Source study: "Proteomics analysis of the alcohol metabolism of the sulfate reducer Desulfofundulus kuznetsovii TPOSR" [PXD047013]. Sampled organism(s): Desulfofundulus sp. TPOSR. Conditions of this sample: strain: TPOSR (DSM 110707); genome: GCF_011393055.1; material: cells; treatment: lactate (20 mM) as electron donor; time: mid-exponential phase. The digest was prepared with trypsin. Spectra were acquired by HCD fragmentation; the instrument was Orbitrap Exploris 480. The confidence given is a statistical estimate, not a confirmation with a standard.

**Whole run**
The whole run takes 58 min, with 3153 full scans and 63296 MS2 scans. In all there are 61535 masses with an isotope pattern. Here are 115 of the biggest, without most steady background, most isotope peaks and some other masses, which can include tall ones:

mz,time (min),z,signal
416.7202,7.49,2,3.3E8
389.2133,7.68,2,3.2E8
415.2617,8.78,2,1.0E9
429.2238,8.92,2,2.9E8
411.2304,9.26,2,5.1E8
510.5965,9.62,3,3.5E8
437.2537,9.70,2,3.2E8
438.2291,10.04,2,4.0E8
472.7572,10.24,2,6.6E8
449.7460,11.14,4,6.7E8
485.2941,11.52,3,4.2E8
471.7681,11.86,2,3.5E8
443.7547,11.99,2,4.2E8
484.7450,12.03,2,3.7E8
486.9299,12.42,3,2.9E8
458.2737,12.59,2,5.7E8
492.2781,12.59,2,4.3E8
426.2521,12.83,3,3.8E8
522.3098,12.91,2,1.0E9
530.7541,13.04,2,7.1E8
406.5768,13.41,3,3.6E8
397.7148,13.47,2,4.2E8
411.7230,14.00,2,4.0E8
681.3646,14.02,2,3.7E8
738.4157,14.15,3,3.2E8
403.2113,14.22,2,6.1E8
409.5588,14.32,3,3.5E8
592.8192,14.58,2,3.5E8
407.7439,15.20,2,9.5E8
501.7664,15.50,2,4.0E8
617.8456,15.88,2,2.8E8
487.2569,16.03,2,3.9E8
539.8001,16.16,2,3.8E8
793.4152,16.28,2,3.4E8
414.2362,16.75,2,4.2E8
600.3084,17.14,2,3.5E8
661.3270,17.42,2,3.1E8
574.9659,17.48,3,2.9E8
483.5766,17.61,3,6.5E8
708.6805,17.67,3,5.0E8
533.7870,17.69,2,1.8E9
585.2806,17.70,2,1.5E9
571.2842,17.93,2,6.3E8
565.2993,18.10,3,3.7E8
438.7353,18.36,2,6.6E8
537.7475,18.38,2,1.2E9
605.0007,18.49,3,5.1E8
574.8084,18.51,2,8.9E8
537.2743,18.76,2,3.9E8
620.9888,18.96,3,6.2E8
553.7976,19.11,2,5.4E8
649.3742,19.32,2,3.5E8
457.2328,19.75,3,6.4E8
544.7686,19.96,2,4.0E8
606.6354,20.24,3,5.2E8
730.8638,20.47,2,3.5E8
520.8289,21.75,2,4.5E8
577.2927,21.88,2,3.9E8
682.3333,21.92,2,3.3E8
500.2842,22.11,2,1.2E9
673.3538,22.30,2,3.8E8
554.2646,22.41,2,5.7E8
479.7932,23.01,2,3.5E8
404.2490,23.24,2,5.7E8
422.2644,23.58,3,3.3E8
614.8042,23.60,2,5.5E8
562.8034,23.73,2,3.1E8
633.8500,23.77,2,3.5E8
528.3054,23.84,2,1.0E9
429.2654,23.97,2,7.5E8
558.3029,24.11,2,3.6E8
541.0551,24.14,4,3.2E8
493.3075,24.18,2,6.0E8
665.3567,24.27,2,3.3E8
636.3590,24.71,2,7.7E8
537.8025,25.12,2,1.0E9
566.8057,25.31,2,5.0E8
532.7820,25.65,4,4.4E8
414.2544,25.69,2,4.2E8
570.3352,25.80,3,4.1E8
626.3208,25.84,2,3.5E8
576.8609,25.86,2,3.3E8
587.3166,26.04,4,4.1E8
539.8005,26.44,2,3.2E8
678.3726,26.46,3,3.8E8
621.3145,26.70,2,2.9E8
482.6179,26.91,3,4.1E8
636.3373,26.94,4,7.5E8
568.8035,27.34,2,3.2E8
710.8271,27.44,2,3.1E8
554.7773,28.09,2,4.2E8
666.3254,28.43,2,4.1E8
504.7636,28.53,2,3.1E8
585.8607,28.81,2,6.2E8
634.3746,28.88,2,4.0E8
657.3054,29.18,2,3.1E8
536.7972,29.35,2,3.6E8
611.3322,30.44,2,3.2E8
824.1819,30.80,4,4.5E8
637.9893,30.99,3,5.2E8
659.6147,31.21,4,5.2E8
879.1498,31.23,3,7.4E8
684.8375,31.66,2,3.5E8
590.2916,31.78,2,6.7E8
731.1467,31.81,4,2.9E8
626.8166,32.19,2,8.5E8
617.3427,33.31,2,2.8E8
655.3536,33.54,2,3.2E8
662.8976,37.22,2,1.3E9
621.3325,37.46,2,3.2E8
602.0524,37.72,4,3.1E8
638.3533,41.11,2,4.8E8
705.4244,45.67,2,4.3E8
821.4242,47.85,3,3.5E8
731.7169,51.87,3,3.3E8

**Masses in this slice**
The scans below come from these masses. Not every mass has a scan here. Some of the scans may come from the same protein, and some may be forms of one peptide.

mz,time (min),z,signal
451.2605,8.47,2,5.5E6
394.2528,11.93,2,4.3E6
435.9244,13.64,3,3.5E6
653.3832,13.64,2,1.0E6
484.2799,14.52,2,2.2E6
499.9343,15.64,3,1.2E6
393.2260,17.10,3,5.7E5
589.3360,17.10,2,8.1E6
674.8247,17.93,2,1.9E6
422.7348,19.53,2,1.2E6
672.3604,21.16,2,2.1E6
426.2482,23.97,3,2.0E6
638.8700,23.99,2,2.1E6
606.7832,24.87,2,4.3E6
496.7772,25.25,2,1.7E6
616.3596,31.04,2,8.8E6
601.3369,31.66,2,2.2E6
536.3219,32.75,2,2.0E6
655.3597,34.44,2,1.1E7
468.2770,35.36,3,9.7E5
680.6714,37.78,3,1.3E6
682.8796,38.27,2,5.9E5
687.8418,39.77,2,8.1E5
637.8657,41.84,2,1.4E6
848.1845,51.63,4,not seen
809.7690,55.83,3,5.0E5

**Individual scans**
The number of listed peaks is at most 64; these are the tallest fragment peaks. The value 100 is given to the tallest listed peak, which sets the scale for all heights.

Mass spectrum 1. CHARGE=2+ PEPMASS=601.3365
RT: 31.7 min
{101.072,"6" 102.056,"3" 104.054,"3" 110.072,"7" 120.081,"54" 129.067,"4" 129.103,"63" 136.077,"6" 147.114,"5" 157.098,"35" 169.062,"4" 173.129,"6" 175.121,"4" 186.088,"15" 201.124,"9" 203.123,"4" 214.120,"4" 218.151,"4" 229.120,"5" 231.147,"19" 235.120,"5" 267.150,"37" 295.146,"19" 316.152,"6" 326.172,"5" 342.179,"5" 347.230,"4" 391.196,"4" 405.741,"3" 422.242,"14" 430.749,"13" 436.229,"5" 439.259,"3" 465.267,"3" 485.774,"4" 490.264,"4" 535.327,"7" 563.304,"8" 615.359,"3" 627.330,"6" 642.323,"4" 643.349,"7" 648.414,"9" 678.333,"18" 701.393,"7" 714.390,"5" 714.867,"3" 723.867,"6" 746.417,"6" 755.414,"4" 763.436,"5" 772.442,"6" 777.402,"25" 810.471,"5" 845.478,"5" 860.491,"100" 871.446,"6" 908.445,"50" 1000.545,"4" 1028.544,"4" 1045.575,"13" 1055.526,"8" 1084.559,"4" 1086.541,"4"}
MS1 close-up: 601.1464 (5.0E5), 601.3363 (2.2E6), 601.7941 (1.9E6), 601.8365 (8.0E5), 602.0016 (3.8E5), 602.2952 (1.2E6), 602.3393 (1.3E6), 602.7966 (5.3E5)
Rank 1: GVGQPDLLGFAK, 99%
Fragment ions:
101.072 immonium Q
120.081 immonium F
129.103 a2
147.114 y1
157.098 b2
186.088 int(GQ)
201.124 y2-NH3
214.120 b3
218.151 y2
229.120 int(DL)
326.172 int(PDL)
342.179 b4
422.242 y4
430.749 y8 2+
439.259 int(PDLL)
485.774 y9-H2O 2+
535.327 y5
643.349 int(PDLLGF)
648.414 y6
746.417 y7-NH3
763.436 y7
860.491 y8
1028.544 y10-NH3
1045.575 y10

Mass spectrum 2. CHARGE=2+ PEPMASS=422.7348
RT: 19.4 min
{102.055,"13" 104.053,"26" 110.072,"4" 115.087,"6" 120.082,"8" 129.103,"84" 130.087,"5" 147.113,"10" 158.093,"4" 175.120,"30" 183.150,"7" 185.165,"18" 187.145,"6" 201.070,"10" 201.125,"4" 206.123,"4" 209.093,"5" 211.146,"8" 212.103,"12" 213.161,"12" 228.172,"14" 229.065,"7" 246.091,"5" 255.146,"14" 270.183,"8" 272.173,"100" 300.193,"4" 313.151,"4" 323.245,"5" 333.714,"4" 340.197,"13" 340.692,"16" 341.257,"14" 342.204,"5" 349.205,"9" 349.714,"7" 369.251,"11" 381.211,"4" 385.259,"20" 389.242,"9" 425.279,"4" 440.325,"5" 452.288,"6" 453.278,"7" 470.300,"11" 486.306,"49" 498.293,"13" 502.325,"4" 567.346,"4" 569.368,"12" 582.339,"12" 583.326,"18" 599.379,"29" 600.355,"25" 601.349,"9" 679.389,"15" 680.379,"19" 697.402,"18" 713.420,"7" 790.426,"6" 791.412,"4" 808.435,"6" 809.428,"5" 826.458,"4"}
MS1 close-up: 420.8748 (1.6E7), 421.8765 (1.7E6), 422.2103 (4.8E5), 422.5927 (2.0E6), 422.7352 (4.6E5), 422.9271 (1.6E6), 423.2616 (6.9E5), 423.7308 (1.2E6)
Rank 1: MNPLLEK, 85%
Fragment ions:
102.055 immonium E
104.053 immonium M
129.103 y1-H2O
130.087 y1-NH3
147.113 y1
229.065 b2-NH3
246.091 b2
300.193 y5 2+
389.242 y3
502.325 y4
599.379 y5
713.420 y6
Another precursor seems to contribute: VKLVEPNTIPR (3+, m/z 422.59): y1 175.120, b2 228.172, y2 272.173, b3 341.257, y3 385.259, b4 440.325, y4 486.306, b5 569.368, y6 697.402

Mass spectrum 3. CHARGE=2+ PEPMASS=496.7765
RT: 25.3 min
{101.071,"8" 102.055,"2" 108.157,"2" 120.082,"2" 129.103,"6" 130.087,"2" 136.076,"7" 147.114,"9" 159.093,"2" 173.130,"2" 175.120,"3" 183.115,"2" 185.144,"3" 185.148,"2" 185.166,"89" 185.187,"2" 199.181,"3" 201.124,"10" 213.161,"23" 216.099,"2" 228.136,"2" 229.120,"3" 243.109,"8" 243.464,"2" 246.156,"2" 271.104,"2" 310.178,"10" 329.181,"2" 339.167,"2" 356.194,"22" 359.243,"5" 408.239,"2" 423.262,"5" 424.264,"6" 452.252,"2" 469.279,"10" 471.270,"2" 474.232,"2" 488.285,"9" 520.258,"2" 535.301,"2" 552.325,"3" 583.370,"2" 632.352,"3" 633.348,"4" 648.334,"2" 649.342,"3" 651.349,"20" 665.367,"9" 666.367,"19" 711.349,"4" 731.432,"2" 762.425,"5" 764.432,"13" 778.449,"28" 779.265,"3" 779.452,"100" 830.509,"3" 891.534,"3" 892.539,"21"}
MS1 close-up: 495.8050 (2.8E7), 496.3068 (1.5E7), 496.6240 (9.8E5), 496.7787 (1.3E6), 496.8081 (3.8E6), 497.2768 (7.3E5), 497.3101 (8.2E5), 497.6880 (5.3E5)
Rank 1: EVIYELAR, 90%
Fragment ions:
102.055 a1
136.076 immonium Y
175.120 y1
201.124 a2
229.120 b2
246.156 y2
359.243 y3
488.285 y4
651.349 y5
764.432 y6

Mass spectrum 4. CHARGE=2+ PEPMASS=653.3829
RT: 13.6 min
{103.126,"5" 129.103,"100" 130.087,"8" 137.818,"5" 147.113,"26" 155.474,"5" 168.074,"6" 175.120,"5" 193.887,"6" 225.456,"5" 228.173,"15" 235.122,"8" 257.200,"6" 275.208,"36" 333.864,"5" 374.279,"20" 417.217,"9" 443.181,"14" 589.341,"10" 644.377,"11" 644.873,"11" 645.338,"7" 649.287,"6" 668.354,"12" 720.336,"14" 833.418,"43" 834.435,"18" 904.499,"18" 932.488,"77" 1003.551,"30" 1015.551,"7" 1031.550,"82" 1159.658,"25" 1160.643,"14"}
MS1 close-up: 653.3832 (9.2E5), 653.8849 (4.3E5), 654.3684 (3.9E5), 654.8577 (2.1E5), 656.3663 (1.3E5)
Rank 1: FRSEEALVVKK, 99%
Fragment ions:
129.103 y1-H2O
130.087 y1-NH3
147.113 y1
228.173 int(VK)
257.200 y2-H2O
275.208 y2
374.279 y3
417.217 b7 2+
644.377 prec-H2O 2+
644.873 prec-NH3 2+
649.287 b5
720.336 b6
833.418 b7
932.488 b8
1031.550 b9
1159.658 b10

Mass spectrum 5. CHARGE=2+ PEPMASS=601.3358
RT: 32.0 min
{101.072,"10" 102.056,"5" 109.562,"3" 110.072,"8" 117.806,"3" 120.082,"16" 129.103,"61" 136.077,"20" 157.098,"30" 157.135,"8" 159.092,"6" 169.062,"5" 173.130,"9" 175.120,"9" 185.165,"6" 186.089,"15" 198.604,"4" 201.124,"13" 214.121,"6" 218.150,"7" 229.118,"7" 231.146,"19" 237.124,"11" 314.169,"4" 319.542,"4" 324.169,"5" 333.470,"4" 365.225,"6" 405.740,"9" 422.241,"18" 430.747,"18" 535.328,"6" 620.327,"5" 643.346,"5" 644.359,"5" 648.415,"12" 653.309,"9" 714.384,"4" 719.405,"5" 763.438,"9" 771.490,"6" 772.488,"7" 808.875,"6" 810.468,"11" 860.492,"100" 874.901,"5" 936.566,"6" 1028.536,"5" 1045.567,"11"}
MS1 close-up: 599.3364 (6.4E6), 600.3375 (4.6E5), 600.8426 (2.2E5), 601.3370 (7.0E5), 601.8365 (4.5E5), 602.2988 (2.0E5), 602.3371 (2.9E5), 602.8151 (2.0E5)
The same precursor as scan 1 and at about the same time. Recurring here: that scan's y2, y4, y5, y6, y7, y8, y8 2+ and y10.
Rank 1: GVGQPDLLGFAK, 99%
Fragment ions:
101.072 immonium Q
120.082 immonium F
129.103 a2
157.098 b2
186.089 int(GQ)
201.124 y2-NH3
214.121 b3
218.150 y2
229.118 int(DL)
324.169 b4-H2O
365.225 y3
422.241 y4
430.747 y8 2+
535.328 y5
643.346 int(PDLLGF)
648.415 y6
763.438 y7
860.492 y8
1028.536 y10-NH3
1045.567 y10

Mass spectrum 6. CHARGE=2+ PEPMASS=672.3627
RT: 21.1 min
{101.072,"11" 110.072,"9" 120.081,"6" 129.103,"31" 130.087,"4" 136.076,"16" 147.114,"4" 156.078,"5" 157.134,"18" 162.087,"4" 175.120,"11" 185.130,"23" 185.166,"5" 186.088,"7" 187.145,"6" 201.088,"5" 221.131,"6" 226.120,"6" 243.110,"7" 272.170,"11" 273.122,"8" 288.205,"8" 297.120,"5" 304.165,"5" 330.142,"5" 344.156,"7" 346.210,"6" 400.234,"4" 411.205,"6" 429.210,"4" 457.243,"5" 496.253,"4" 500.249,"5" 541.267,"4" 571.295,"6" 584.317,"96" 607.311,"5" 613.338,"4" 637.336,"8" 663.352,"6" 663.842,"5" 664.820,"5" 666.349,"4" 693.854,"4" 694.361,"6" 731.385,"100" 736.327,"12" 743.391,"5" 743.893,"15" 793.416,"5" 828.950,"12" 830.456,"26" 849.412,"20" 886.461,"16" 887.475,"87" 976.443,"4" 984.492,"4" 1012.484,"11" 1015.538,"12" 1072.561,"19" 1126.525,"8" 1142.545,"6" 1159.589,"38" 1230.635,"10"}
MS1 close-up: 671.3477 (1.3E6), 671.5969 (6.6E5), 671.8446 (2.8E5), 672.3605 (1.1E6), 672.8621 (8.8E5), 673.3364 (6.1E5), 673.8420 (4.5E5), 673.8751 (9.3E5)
Rank 1: IASGQGVFPSGAPR, 99%
Fragment ions:
101.072 immonium Q
120.081 immonium F
157.134 a2
175.120 y1
185.130 b2
186.088 int(GQ)
226.120 int(GAP)
243.110 int(GQG)
272.170 y2
273.122 int(SGQ)
304.165 int(GVF)
330.142 int(SGQG)
344.156 int(ASGQ)
400.234 y4
457.243 b5
496.253 b6-H2O
571.295 y12-H2O 2+
584.317 y6
607.311 y13-NH3 2+
613.338 b7
663.352 prec-H2O 2+
663.842 prec-NH3 2+
731.385 y7
743.391 b8-NH3
830.456 y8
887.475 y9
984.492 b11-NH3
1015.538 y10
1072.561 b12
1142.545 y12-NH3
1159.589 y12
1230.635 y13

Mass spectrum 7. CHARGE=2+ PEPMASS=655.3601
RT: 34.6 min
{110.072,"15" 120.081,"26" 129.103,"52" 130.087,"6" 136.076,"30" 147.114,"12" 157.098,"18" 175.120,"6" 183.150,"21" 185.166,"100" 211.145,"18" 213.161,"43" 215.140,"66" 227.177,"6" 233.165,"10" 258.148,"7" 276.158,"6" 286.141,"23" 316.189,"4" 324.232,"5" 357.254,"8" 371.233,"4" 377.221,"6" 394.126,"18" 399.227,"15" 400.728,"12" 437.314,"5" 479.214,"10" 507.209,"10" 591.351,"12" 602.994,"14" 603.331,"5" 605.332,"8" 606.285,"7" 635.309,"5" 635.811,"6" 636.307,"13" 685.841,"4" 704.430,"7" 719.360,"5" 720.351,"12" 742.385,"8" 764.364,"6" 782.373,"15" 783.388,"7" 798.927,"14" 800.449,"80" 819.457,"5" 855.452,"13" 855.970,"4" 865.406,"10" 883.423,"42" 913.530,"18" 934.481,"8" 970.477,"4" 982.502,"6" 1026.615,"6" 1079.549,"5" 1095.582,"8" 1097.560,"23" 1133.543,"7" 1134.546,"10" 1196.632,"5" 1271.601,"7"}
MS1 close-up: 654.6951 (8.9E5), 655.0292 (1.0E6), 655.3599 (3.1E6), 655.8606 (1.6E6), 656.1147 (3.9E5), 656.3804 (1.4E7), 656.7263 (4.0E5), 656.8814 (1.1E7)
Rank 1: IVYDDIKFTPV, 99%
Fragment ions:
120.081 immonium F
136.076 immonium Y
185.166 a2
213.161 b2
215.140 y2
316.189 y3
377.221 int(KFT)
394.126 int(YDD)
507.209 int(YDDI)
591.351 y5
606.285 b5
704.430 y6
719.360 b6
819.457 y7
934.481 y8
1079.549 y9-H2O
1095.582 b9
1097.560 y9
1196.632 y10

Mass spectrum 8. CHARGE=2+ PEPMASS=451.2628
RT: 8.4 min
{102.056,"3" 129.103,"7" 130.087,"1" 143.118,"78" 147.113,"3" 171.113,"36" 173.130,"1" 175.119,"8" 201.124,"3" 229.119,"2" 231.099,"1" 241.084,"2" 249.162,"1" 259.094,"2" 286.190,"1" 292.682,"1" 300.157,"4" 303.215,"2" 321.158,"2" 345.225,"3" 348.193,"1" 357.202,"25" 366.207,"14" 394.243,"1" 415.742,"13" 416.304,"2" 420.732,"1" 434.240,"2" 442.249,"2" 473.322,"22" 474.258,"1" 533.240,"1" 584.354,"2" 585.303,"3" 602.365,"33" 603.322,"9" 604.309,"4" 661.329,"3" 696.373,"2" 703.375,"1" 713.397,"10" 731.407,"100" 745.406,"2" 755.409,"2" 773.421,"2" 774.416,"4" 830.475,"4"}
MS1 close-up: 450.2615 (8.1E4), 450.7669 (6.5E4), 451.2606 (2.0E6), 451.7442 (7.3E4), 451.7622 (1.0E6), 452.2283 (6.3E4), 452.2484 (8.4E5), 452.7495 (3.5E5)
Rank 1: AVEEGLRK, 99%
Fragment ions:
102.056 immonium E
129.103 y1-H2O
130.087 y1-NH3
143.118 a2
147.113 y1
171.113 b2
201.124 int(VE-CO)
229.119 int(VE)
231.099 int(EE-CO)
241.084 int(EE-H2O)
259.094 int(EE)
286.190 y2-NH3
292.682 y5-H2O 2+
300.157 b3
303.215 y2
357.202 y6-H2O 2+
366.207 y6 2+
415.742 y7 2+
416.304 y3
473.322 y4
584.354 y5-H2O
602.365 y5
713.397 y6-H2O
731.407 y6
755.409 b7
830.475 y7

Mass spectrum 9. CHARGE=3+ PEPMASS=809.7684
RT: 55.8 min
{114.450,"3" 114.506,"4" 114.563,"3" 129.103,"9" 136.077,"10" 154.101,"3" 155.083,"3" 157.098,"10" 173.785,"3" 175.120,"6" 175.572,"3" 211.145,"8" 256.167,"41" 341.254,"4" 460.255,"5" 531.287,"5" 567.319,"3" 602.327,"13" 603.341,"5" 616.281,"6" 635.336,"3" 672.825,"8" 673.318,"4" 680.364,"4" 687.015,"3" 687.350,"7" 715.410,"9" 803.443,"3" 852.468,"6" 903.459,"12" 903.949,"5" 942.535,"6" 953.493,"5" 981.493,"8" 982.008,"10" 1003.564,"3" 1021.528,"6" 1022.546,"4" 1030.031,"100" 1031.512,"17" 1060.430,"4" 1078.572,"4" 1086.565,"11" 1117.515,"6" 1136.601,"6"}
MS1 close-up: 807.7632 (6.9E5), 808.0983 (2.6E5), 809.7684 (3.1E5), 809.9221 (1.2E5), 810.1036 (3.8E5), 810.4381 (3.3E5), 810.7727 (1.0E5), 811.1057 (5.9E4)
Rank 1: GVVLPGVGAFRDAMDNLIAAGLDR, 90%
Fragment ions:
129.103 a2
155.083 int(PG)
157.098 b2
175.120 y1
211.145 int(LP)
256.167 b3
460.255 y4
531.287 y5
602.327 y6
715.410 y7
903.459 y17 2+
942.535 y9
981.493 y19 2+
1021.528 y20-NH3 2+
1030.031 y20 2+
1086.565 y21 2+

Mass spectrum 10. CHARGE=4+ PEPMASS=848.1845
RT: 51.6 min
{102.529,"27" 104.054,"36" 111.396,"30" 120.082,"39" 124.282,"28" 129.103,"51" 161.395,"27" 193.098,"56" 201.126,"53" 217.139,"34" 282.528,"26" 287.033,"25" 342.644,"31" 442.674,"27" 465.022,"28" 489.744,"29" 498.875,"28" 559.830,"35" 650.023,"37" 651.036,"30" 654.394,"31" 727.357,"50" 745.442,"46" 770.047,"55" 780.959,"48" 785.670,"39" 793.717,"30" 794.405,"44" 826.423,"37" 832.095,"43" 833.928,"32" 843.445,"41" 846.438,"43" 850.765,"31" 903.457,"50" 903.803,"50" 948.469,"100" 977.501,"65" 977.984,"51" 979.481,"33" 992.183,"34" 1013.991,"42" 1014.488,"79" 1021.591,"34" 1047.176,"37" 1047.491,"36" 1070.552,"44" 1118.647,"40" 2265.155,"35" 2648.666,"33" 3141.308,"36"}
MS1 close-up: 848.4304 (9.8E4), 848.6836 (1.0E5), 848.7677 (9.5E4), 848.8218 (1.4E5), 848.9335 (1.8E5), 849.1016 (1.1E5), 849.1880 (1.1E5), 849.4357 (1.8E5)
Rank 1: no reliable match

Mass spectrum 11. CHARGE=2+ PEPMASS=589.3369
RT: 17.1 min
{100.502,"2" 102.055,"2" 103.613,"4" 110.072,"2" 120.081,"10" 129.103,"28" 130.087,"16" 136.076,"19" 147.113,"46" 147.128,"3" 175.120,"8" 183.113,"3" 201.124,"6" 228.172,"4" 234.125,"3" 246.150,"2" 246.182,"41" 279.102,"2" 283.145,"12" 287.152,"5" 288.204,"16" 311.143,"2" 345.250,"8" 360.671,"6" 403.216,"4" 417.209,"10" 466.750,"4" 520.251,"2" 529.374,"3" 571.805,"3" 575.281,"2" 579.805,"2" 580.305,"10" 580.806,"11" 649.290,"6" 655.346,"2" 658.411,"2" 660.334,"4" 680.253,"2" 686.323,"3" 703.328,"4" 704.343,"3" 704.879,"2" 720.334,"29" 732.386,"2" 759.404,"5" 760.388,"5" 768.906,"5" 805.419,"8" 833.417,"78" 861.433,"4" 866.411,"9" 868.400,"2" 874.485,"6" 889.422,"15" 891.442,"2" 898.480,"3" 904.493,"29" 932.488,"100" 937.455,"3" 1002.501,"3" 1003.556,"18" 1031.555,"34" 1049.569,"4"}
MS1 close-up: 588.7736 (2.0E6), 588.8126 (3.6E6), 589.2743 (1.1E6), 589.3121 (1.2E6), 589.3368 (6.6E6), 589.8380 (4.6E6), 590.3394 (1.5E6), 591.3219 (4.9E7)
Relative to scan 4, this peptide measures about 128.09 Da lighter. The peaks in common include scan 4's b5, b6, b7, b7 2+, b8, b9 and y1. Moved by the same mass: scan 4's y3 to 246.182 (y2 here).
Rank 1: FRSEEALVVK, 99%
Fragment ions:
102.055 immonium E
120.081 immonium F
129.103 y1-H2O
130.087 y1-NH3
147.113 y1
228.172 y2-H2O
246.182 y2
287.152 b2-NH3
345.250 y3
360.671 b6 2+
417.209 b7 2+
466.750 b8 2+
520.251 b4
529.374 y5
649.290 b5
658.411 y6
720.334 b6
805.419 a7
833.417 b7
874.485 y8
904.493 a8
932.488 b8
1003.556 a9
1031.555 b9

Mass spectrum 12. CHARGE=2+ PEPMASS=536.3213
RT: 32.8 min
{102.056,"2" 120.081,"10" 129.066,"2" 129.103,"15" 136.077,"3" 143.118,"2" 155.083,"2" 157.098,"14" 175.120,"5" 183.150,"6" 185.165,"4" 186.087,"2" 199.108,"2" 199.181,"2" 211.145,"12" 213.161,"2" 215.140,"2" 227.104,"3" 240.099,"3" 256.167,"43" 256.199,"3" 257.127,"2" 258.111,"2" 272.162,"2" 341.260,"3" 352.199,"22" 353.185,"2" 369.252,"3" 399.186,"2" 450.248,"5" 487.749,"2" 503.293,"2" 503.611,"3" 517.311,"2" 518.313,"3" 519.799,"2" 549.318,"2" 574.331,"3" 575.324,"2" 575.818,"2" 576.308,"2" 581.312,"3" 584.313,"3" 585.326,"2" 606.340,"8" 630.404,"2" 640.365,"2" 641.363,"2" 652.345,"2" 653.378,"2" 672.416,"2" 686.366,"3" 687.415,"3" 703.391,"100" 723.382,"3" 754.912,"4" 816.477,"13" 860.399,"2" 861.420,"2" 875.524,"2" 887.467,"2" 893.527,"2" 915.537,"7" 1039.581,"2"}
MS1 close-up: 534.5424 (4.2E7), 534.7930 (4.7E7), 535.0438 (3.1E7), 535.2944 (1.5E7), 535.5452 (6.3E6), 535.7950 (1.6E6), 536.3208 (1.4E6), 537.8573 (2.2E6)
Relative to scan 9, the neutral mass is about 1355.66 Da lighter. The peaks in common include that scan's b2, b3 and y1. Moved by the same mass, divided by the ion's charge: that scan's y20 2+ to 352.199 (y7 2+ here).
Rank 1: GVVLPGVGAFR, 99%
Fragment ions:
120.081 immonium F
129.066 int(GA)
129.103 a2
155.083 int(PG)
157.098 b2
175.120 y1
183.150 int(LP-CO)
185.165 int(VL-CO)
211.145 int(LP)
213.161 int(VL)
256.167 b3
352.199 y7 2+
369.252 b4
450.248 y4
549.318 y5
606.340 y6
686.366 y7-NH3
703.391 y7
816.477 y8
915.537 y9
Another precursor seems to contribute: SALLLAGLSAR (2+, m/z 536.33): b3 272.162, y5 503.293, y6 574.331, y7 687.415

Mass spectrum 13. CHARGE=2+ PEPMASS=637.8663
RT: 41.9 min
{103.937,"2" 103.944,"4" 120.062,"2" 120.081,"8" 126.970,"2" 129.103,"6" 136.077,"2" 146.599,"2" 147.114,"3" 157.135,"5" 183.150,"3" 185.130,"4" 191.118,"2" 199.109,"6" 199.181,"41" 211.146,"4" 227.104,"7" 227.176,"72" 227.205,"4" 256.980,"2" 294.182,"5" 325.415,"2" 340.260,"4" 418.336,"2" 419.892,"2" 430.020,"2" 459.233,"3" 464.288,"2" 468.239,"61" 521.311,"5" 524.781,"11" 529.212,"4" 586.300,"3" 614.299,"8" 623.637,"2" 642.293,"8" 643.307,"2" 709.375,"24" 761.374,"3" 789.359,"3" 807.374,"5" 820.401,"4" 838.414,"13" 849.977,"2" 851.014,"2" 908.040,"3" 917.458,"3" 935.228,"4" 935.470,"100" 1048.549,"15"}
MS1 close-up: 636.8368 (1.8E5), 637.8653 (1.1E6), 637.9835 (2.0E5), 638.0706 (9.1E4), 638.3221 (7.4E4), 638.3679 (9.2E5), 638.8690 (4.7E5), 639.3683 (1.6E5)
Rank 1: LLLPEGMGGIFK, 99%
Fragment ions:
120.081 immonium F
129.103 y1-H2O
147.114 y1
183.150 int(LP-CO)
199.109 int(PE-CO)
199.181 a2
211.146 int(LP)
227.104 int(PE)
227.176 b2
294.182 y2
340.260 b3
459.233 y9-H2O 2+
464.288 y4
468.239 y9 2+
521.311 y5
524.781 y10 2+
529.212 int(PEGMGG)
709.375 y7
820.401 y8-H2O
838.414 y8
917.458 y9-H2O
935.470 y9
1048.549 y10

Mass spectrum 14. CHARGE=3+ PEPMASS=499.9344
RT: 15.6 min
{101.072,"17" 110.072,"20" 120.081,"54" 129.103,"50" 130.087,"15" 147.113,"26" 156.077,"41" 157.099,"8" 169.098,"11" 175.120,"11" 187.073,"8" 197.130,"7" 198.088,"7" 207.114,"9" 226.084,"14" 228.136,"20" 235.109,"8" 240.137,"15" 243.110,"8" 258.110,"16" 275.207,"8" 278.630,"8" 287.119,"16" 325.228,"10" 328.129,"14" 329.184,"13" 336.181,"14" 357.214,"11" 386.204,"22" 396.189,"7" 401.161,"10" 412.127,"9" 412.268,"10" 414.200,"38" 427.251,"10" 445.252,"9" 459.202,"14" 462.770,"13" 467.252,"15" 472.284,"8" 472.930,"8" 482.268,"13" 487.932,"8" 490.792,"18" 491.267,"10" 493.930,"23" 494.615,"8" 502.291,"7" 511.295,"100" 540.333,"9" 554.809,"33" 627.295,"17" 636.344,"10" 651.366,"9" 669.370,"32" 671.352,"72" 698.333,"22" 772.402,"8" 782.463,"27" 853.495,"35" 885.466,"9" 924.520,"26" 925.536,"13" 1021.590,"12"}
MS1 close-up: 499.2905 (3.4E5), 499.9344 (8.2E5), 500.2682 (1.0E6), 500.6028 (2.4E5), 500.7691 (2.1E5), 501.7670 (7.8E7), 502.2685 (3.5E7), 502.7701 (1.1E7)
Rank 1: QNFSPAALEQHKK, 99%
Fragment ions:
101.072 a1
110.072 immonium H
120.081 immonium F
129.103 y1-H2O
130.087 y1-NH3
147.113 y1
169.098 int(PA)
207.114 int(FS-CO)
226.084 b2-NH3
235.109 int(FS)
240.137 int(PAA)
243.110 b2
258.110 int(EQ)
275.207 y2
412.268 y3
427.251 y7 2+
459.202 b4-H2O
462.770 y8 2+
493.930 prec-H2O 3+
502.291 y9-H2O 2+
511.295 y9 2+
540.333 y4
554.809 y10 2+
627.295 b6-H2O
651.366 y5-H2O
669.370 y5
698.333 b7-H2O
782.463 y6
853.495 y7
924.520 y8
1021.590 y9

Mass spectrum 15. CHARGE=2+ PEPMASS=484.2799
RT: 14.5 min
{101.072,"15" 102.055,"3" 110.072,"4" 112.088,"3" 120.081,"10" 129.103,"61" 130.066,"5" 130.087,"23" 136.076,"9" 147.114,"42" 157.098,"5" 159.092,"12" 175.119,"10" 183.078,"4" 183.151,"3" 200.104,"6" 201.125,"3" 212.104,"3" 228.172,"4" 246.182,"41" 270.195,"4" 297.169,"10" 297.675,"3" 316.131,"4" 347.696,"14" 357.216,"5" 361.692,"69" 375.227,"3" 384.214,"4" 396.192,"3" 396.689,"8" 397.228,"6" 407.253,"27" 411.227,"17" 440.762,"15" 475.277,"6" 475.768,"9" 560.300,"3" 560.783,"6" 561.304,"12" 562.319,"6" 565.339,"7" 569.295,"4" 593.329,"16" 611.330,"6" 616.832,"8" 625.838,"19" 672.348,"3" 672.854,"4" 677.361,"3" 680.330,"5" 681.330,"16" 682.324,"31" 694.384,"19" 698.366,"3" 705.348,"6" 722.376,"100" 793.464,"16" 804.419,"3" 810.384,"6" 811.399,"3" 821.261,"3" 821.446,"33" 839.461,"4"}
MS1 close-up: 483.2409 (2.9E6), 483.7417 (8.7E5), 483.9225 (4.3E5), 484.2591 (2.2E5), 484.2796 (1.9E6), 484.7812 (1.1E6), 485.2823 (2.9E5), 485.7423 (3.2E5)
Rank 1: RIHWEVK, 99%
Fragment ions:
102.055 immonium E
110.072 immonium H
112.088 immonium R-NH3
129.103 y1-H2O
130.087 y1-NH3
147.114 y1
159.092 immonium W
228.172 y2-H2O
246.182 y2
270.195 b2
297.169 b4 2+
316.131 int(WE)
357.216 y3-H2O
361.692 b5 2+
375.227 y3
407.253 b3
411.227 b6 2+
475.277 prec-H2O 2+
475.768 prec-NH3 2+
561.304 y4
565.339 a4
593.329 b4
694.384 a5
698.366 y5
705.348 b5-NH3
722.376 b5
804.419 b6-NH3
821.446 b6

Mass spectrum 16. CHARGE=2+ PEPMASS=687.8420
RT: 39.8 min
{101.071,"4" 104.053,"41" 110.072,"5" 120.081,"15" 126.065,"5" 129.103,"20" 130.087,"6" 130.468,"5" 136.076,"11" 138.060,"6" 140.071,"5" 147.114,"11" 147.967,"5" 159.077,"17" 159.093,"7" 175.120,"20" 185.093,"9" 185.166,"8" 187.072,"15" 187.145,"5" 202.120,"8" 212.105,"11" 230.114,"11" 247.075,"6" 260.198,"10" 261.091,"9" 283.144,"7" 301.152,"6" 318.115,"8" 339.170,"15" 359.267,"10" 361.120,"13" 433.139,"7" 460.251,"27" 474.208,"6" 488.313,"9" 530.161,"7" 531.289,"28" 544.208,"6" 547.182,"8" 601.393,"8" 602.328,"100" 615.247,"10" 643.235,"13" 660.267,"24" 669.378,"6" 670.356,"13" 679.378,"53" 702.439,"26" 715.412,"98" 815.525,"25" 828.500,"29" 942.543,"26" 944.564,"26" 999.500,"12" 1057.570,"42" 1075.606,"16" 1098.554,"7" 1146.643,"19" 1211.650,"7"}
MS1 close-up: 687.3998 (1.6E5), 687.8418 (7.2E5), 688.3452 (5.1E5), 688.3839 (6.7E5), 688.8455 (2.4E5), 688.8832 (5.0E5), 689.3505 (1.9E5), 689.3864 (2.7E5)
Relative to scan 9, this peptide measures about 1052.61 Da lighter. The peaks in common include scan 9's y1, y4, y5, y6, y7 and y9.
Rank 1: DAMDNLIAAGLDR, 99%
Fragment ions:
104.053 immonium M
159.077 a2
175.120 y1
187.072 b2
247.075 int(MD)
318.115 b3
361.120 int(MDN)
433.139 b4
460.251 y4
530.161 b5-NH3
531.289 y5
547.182 b5
602.328 y6
643.235 b6-NH3
660.267 b6
715.412 y7
828.500 y8
942.543 y9
1057.570 y10
Another precursor seems to contribute: QTAMELTIEVLK (2+, m/z 688.38): y1 147.114, b2 230.114, y2 260.198, b3 301.152, y3 359.267, y4 488.313, y5 601.393, y6 702.439, y7 815.525, y8 944.564, y9 1075.606, y10 1146.643

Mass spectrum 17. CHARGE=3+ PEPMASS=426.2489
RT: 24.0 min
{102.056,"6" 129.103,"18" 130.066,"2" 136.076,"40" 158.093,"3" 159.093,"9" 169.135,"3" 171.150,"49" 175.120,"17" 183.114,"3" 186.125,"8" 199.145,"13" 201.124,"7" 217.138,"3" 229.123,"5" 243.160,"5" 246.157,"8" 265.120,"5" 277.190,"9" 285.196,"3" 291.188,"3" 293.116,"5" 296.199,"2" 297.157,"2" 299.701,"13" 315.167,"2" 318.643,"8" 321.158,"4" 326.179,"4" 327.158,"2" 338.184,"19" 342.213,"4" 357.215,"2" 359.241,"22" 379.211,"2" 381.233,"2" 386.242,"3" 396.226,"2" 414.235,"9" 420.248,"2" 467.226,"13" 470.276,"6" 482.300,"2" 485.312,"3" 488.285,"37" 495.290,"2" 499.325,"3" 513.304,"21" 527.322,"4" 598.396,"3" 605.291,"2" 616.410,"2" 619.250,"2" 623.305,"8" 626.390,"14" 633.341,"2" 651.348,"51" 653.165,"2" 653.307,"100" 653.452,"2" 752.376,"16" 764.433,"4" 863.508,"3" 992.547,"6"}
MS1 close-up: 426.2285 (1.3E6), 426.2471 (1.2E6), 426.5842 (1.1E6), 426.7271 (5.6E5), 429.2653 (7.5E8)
Against scan 3, this peptide measures about 284.19 Da heavier. Shared peaks include that scan's y1, y2, y3, y4, y5 and y6. Moved by the same mass: that scan's b2 to 513.304 (b5 here).
Rank 1: VGKEVIYELAR, 99%
Fragment ions:
102.056 immonium E
129.103 a2
136.076 immonium Y
158.093 y1-NH3
175.120 y1
186.125 int(GK)
246.157 y2
265.120 int(YE-CO)
285.196 b3
293.116 int(YE)
297.157 int(GKE-H2O)
315.167 int(GKE)
326.179 y5 2+
342.213 y3-NH3
357.215 int(KEV)
359.241 y3
386.242 a4
396.226 b4-H2O
414.235 b4
420.248 prec-H2O 3+
470.276 y4-H2O
485.312 a5
488.285 y4
495.290 b5-H2O
513.304 b5
598.396 a6
626.390 b6
633.341 y5-H2O
651.348 y5
764.433 y6
863.508 y7
992.547 y8

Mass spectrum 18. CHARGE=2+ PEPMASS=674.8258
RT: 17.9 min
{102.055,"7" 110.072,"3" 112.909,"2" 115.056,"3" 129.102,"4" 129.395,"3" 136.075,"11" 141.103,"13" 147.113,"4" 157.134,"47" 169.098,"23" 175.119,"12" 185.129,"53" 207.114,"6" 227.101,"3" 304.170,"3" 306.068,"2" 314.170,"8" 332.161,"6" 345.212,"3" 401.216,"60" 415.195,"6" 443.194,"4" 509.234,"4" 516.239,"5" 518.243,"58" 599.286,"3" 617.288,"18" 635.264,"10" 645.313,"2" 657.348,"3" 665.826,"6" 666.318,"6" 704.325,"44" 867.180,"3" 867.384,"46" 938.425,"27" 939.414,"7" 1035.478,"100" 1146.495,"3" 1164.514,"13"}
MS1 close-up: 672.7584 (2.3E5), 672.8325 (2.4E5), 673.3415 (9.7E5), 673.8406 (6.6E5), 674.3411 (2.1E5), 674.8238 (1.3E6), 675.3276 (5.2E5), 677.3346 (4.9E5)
Rank 1: ALEPAYSTDPER, 99%
Fragment ions:
102.055 immonium E
136.075 immonium Y
141.103 int(PA-CO)
157.134 a2
169.098 int(PA)
175.119 y1
185.129 b2
227.101 int(EP)
314.170 b3
332.161 int(PAY)
401.216 y3
509.234 y9-H2O 2+
516.239 y4
518.243 y9 2+
599.286 y5-H2O
617.288 y5
635.264 int(PAYSTD)
665.826 prec-H2O 2+
666.318 prec-NH3 2+
704.325 y6
867.384 y7
938.425 y8
1035.478 y9
1146.495 y10-H2O
1164.514 y10

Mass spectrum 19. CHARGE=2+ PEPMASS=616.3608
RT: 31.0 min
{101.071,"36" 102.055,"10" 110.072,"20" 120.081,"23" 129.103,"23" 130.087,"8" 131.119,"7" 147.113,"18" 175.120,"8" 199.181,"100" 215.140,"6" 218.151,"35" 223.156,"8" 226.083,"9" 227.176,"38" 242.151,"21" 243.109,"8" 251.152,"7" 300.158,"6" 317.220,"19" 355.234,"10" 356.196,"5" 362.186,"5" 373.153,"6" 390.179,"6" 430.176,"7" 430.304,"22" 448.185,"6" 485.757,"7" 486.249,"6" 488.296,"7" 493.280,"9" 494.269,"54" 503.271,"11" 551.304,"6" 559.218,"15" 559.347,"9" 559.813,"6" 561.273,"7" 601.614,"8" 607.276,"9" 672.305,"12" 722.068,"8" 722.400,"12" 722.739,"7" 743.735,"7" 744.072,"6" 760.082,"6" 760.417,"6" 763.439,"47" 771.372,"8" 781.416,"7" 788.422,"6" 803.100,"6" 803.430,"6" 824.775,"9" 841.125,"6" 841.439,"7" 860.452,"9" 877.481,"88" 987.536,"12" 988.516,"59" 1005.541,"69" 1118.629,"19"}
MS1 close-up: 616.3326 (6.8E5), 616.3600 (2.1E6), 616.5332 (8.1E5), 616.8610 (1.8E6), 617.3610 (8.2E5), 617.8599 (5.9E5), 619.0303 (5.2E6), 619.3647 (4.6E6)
Rank 1: ILQNFGELVAK, 99%
Fragment ions:
101.071 immonium Q
102.055 immonium E
120.081 immonium F
129.103 y1-H2O
130.087 y1-NH3
147.113 y1
199.181 a2
218.151 y2
227.176 b2
242.151 int(LQ)
243.109 int(QN)
300.158 int(GEL)
317.220 y3
355.234 b3
356.196 int(LQN)
390.179 int(QNF)
430.304 y4
448.185 int(NFGE)
494.269 y9-H2O 2+
503.271 y9 2+
551.304 y10-NH3 2+
559.347 y5
559.813 y10 2+
763.439 y7
860.452 y8-NH3
877.481 y8
987.536 y9-H2O
988.516 y9-NH3
1005.541 y9
1118.629 y10

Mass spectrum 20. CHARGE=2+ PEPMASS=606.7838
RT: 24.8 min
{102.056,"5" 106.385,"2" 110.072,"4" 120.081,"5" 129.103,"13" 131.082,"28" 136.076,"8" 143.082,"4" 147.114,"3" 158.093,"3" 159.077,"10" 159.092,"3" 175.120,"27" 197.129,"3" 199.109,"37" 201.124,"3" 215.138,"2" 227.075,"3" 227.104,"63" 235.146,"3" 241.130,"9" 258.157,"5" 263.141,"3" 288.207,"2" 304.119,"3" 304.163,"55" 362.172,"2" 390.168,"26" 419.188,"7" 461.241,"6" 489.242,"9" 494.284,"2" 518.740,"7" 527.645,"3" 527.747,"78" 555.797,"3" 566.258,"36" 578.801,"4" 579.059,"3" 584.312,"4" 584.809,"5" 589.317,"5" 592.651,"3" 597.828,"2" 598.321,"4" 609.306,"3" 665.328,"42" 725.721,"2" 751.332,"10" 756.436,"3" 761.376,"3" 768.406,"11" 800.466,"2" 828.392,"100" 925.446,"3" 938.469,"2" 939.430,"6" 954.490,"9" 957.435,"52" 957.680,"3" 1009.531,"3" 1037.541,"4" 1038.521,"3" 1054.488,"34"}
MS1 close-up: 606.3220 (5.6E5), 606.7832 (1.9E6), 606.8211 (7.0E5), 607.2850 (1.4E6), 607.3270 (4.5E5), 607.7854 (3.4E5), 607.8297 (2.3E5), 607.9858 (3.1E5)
Rank 1: SAPEYVFDER, 99%
Fragment ions:
102.056 immonium E
120.081 immonium F
131.082 a2
136.076 immonium Y
158.093 y1-NH3
159.077 b2
175.120 y1
199.109 int(PE-CO)
227.104 int(PE)
235.146 int(YV-CO)
263.141 int(YV)
304.163 y2
362.172 int(VFD)
390.168 int(PEY)
419.188 y3
518.740 y8-H2O 2+
527.747 y8 2+
566.258 y4
665.328 y5
751.332 int(PEYVFD)
828.392 y6
939.430 y7-H2O
957.435 y7
1054.488 y8

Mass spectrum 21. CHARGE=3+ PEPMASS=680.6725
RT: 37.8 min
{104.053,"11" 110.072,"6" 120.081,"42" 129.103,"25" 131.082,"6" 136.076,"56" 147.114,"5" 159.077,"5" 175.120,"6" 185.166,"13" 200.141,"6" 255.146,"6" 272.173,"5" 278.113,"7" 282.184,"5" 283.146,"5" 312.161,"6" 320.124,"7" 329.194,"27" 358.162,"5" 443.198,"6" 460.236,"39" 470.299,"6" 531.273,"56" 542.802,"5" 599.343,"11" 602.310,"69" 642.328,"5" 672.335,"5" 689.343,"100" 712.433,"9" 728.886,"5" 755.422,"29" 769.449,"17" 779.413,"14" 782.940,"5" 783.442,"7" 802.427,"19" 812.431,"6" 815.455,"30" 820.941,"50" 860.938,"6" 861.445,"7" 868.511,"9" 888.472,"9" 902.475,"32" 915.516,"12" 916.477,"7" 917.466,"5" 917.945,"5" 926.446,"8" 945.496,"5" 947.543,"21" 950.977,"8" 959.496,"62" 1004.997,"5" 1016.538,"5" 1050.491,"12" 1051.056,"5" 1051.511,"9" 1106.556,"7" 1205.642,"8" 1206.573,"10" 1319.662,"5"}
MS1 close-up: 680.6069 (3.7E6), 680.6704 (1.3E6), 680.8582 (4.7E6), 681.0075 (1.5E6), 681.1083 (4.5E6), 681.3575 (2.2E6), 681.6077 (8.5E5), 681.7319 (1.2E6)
Rank 1: GDFYTSADVHPLFGAMLAK, 90%
Fragment ions:
104.053 immonium M
110.072 immonium H
120.081 immonium F
129.103 y1-H2O
136.076 immonium Y
147.114 y1
200.141 y2-H2O
320.124 b3
542.802 y10 2+
728.886 y14 2+
779.413 y15 2+
860.938 y16 2+
861.445 y16 2+ isotope
947.543 y9

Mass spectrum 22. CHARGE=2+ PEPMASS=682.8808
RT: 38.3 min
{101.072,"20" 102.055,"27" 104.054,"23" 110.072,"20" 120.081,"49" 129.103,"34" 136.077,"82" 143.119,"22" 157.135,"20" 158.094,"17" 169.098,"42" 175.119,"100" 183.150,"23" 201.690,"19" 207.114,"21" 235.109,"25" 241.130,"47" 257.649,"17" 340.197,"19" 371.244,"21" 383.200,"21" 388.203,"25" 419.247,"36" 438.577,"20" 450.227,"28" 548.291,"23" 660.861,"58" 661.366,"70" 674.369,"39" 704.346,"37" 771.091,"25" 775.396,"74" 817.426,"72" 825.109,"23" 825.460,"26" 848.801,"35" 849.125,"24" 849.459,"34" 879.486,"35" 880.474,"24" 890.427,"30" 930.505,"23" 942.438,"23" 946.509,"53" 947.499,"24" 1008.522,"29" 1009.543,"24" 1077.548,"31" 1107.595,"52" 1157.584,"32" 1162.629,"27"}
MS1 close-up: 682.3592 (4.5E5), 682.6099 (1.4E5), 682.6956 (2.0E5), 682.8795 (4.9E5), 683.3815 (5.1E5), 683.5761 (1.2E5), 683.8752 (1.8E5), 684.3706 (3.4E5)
Rank 1: TRVEAFLEMLR, 90%
Fragment ions:
102.055 immonium E
104.054 immonium M
120.081 immonium F
158.094 y1-NH3
175.119 y1
241.130 b2-NH3
340.197 b3-NH3
419.247 y3
548.291 y4
661.366 y5
674.369 prec-NH3 2+
879.486 y7
946.509 b8
1008.522 y8
1077.548 b9
1107.595 y9

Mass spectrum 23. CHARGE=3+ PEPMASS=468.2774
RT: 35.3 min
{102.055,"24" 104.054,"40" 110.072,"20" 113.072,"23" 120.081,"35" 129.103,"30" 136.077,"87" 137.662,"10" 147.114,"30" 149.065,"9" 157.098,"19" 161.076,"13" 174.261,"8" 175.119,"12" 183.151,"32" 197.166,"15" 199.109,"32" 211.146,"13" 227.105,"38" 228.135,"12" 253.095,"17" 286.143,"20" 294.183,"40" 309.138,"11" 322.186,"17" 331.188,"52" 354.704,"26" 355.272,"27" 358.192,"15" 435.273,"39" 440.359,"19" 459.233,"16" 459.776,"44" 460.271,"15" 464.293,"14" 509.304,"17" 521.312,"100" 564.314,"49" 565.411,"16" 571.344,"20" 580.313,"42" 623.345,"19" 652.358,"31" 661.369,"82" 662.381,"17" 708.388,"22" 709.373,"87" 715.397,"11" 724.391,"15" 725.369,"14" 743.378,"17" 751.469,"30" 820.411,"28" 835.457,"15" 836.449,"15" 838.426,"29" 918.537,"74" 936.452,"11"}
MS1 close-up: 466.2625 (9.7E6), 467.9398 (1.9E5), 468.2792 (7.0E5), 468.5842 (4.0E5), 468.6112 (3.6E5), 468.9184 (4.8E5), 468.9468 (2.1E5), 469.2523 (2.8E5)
Relative to scan 13, this peptide measures about 128.09 Da heavier. Recurring here: that scan's y1, y2, y4, y5, y7 and y8. Moved by the same mass: scan 13's b2 to 355.272 (b3 here).
Rank 1: KLLLPEGMGGIFK, 98%
Fragment ions:
102.055 immonium E
104.054 immonium M
120.081 immonium F
129.103 y1-H2O
147.114 y1
228.135 int(GGI)
294.183 y2
355.272 b3
459.233 y9-H2O 2+
464.293 y4
521.312 y5
565.411 b5
652.358 y6
709.373 y7
751.469 b7
820.411 y8-H2O
838.426 y8

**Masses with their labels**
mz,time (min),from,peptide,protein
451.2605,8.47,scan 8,AVEEGLRK,DUF1640 domain-containing protein (A0A1M6IH88)
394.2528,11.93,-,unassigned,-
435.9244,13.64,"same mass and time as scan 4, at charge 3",FRSEEALVVKK,aroK
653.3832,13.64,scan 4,FRSEEALVVKK,aroK
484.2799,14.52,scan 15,RIHWEVK,hisH
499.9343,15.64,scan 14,QNFSPAALEQHKK,Bacillopeptidase F (A0A1M6LPT4)
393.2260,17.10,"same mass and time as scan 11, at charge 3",FRSEEALVVK,aroK
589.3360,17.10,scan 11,FRSEEALVVK,aroK
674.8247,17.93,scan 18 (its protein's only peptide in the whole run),ALEPAYSTDPER,spoIIAB (rests on one peptide)
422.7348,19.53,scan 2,MNPLLEK,"SAM-dependent methyltransferase, MidA family (A0A1M6J5F2)"
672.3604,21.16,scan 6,IASGQGVFPSGAPR,"Benzoyl-CoA reductase/2-hydroxyglutaryl-CoA dehydratase subunit, BcrC/BadD/HgdB (A0A1M6LX31)"
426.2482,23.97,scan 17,VGKEVIYELAR,Bacillopeptidase F (A0A1M6LPT4)
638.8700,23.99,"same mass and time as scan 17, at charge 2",VGKEVIYELAR,Bacillopeptidase F (A0A1M6LPT4)
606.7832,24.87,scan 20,SAPEYVFDER,"SAM-dependent methyltransferase, MidA family (A0A1M6J5F2)"
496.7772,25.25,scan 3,EVIYELAR,Bacillopeptidase F (A0A1M6LPT4)
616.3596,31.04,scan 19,ILQNFGELVAK,hisH
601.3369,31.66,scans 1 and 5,GVGQPDLLGFAK,"SAM-dependent methyltransferase, MidA family (A0A1M6J5F2)"
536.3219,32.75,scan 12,GVVLPGVGAFR,hisH
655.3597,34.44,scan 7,IVYDDIKFTPV,Bacillopeptidase F (A0A1M6LPT4)
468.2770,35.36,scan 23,KLLLPEGMGGIFK,"SAM-dependent methyltransferase, MidA family (A0A1M6J5F2)"
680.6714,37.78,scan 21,GDFYTSADVHPLFGAMLAK,"SAM-dependent methyltransferase, MidA family (A0A1M6J5F2)"
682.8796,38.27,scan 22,TRVEAFLEMLR,"Benzoyl-CoA reductase/2-hydroxyglutaryl-CoA dehydratase subunit, BcrC/BadD/HgdB (A0A1M6LX31)"
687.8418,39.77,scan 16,DAMDNLIAAGLDR,hisH
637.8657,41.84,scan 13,LLLPEGMGGIFK,"SAM-dependent methyltransferase, MidA family (A0A1M6J5F2)"
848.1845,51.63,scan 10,unassigned,-
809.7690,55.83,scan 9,GVVLPGVGAFRDAMDNLIAAGLDR,hisH

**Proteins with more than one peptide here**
- Scans 1, 2, 5, 13, 20, 21 and 23: 6 peptides of SAM-dependent methyltransferase, MidA family (SAMN02745219_02514, A0A1M6J5F2, Desulfofundulus thermosubterraneus). These scans cover residues 1-7, 47-65, 326-335, 345-357 and 364-375 of its 383 residues.
- Scans 3, 7, 14 and 17: 4 peptides of Bacillopeptidase F (SAMN02745219_03208, A0A1M6LPT4, Desulfofundulus thermosubterraneus). These scans cover residues 101-113, 159-169 and 176-186 of its 1304 residues.
- Scans 4 and 11: 2 peptides of Shikimate kinase (aroK, A0A1M6GF53, Desulfofundulus thermosubterraneus). These scans cover residues 56-66 of its 172 residues.
- Scans 6 and 22: 2 peptides of Benzoyl-CoA reductase/2-hydroxyglutaryl-CoA dehydratase subunit, BcrC/BadD/HgdB (SAMN02745219_03262, A0A1M6LX31, Desulfofundulus thermosubterraneus). These scans cover residues 264-277 and 413-423 of its 423 residues.
- Scans 9, 12, 15, 16 and 19: 5 peptides of Imidazole glycerol phosphate synthase subunit HisH (hisH, A0A1M6IUJ3, Desulfofundulus thermosubterraneus). These scans cover residues 40-63, 107-113 and 192-202 of its 203 residues.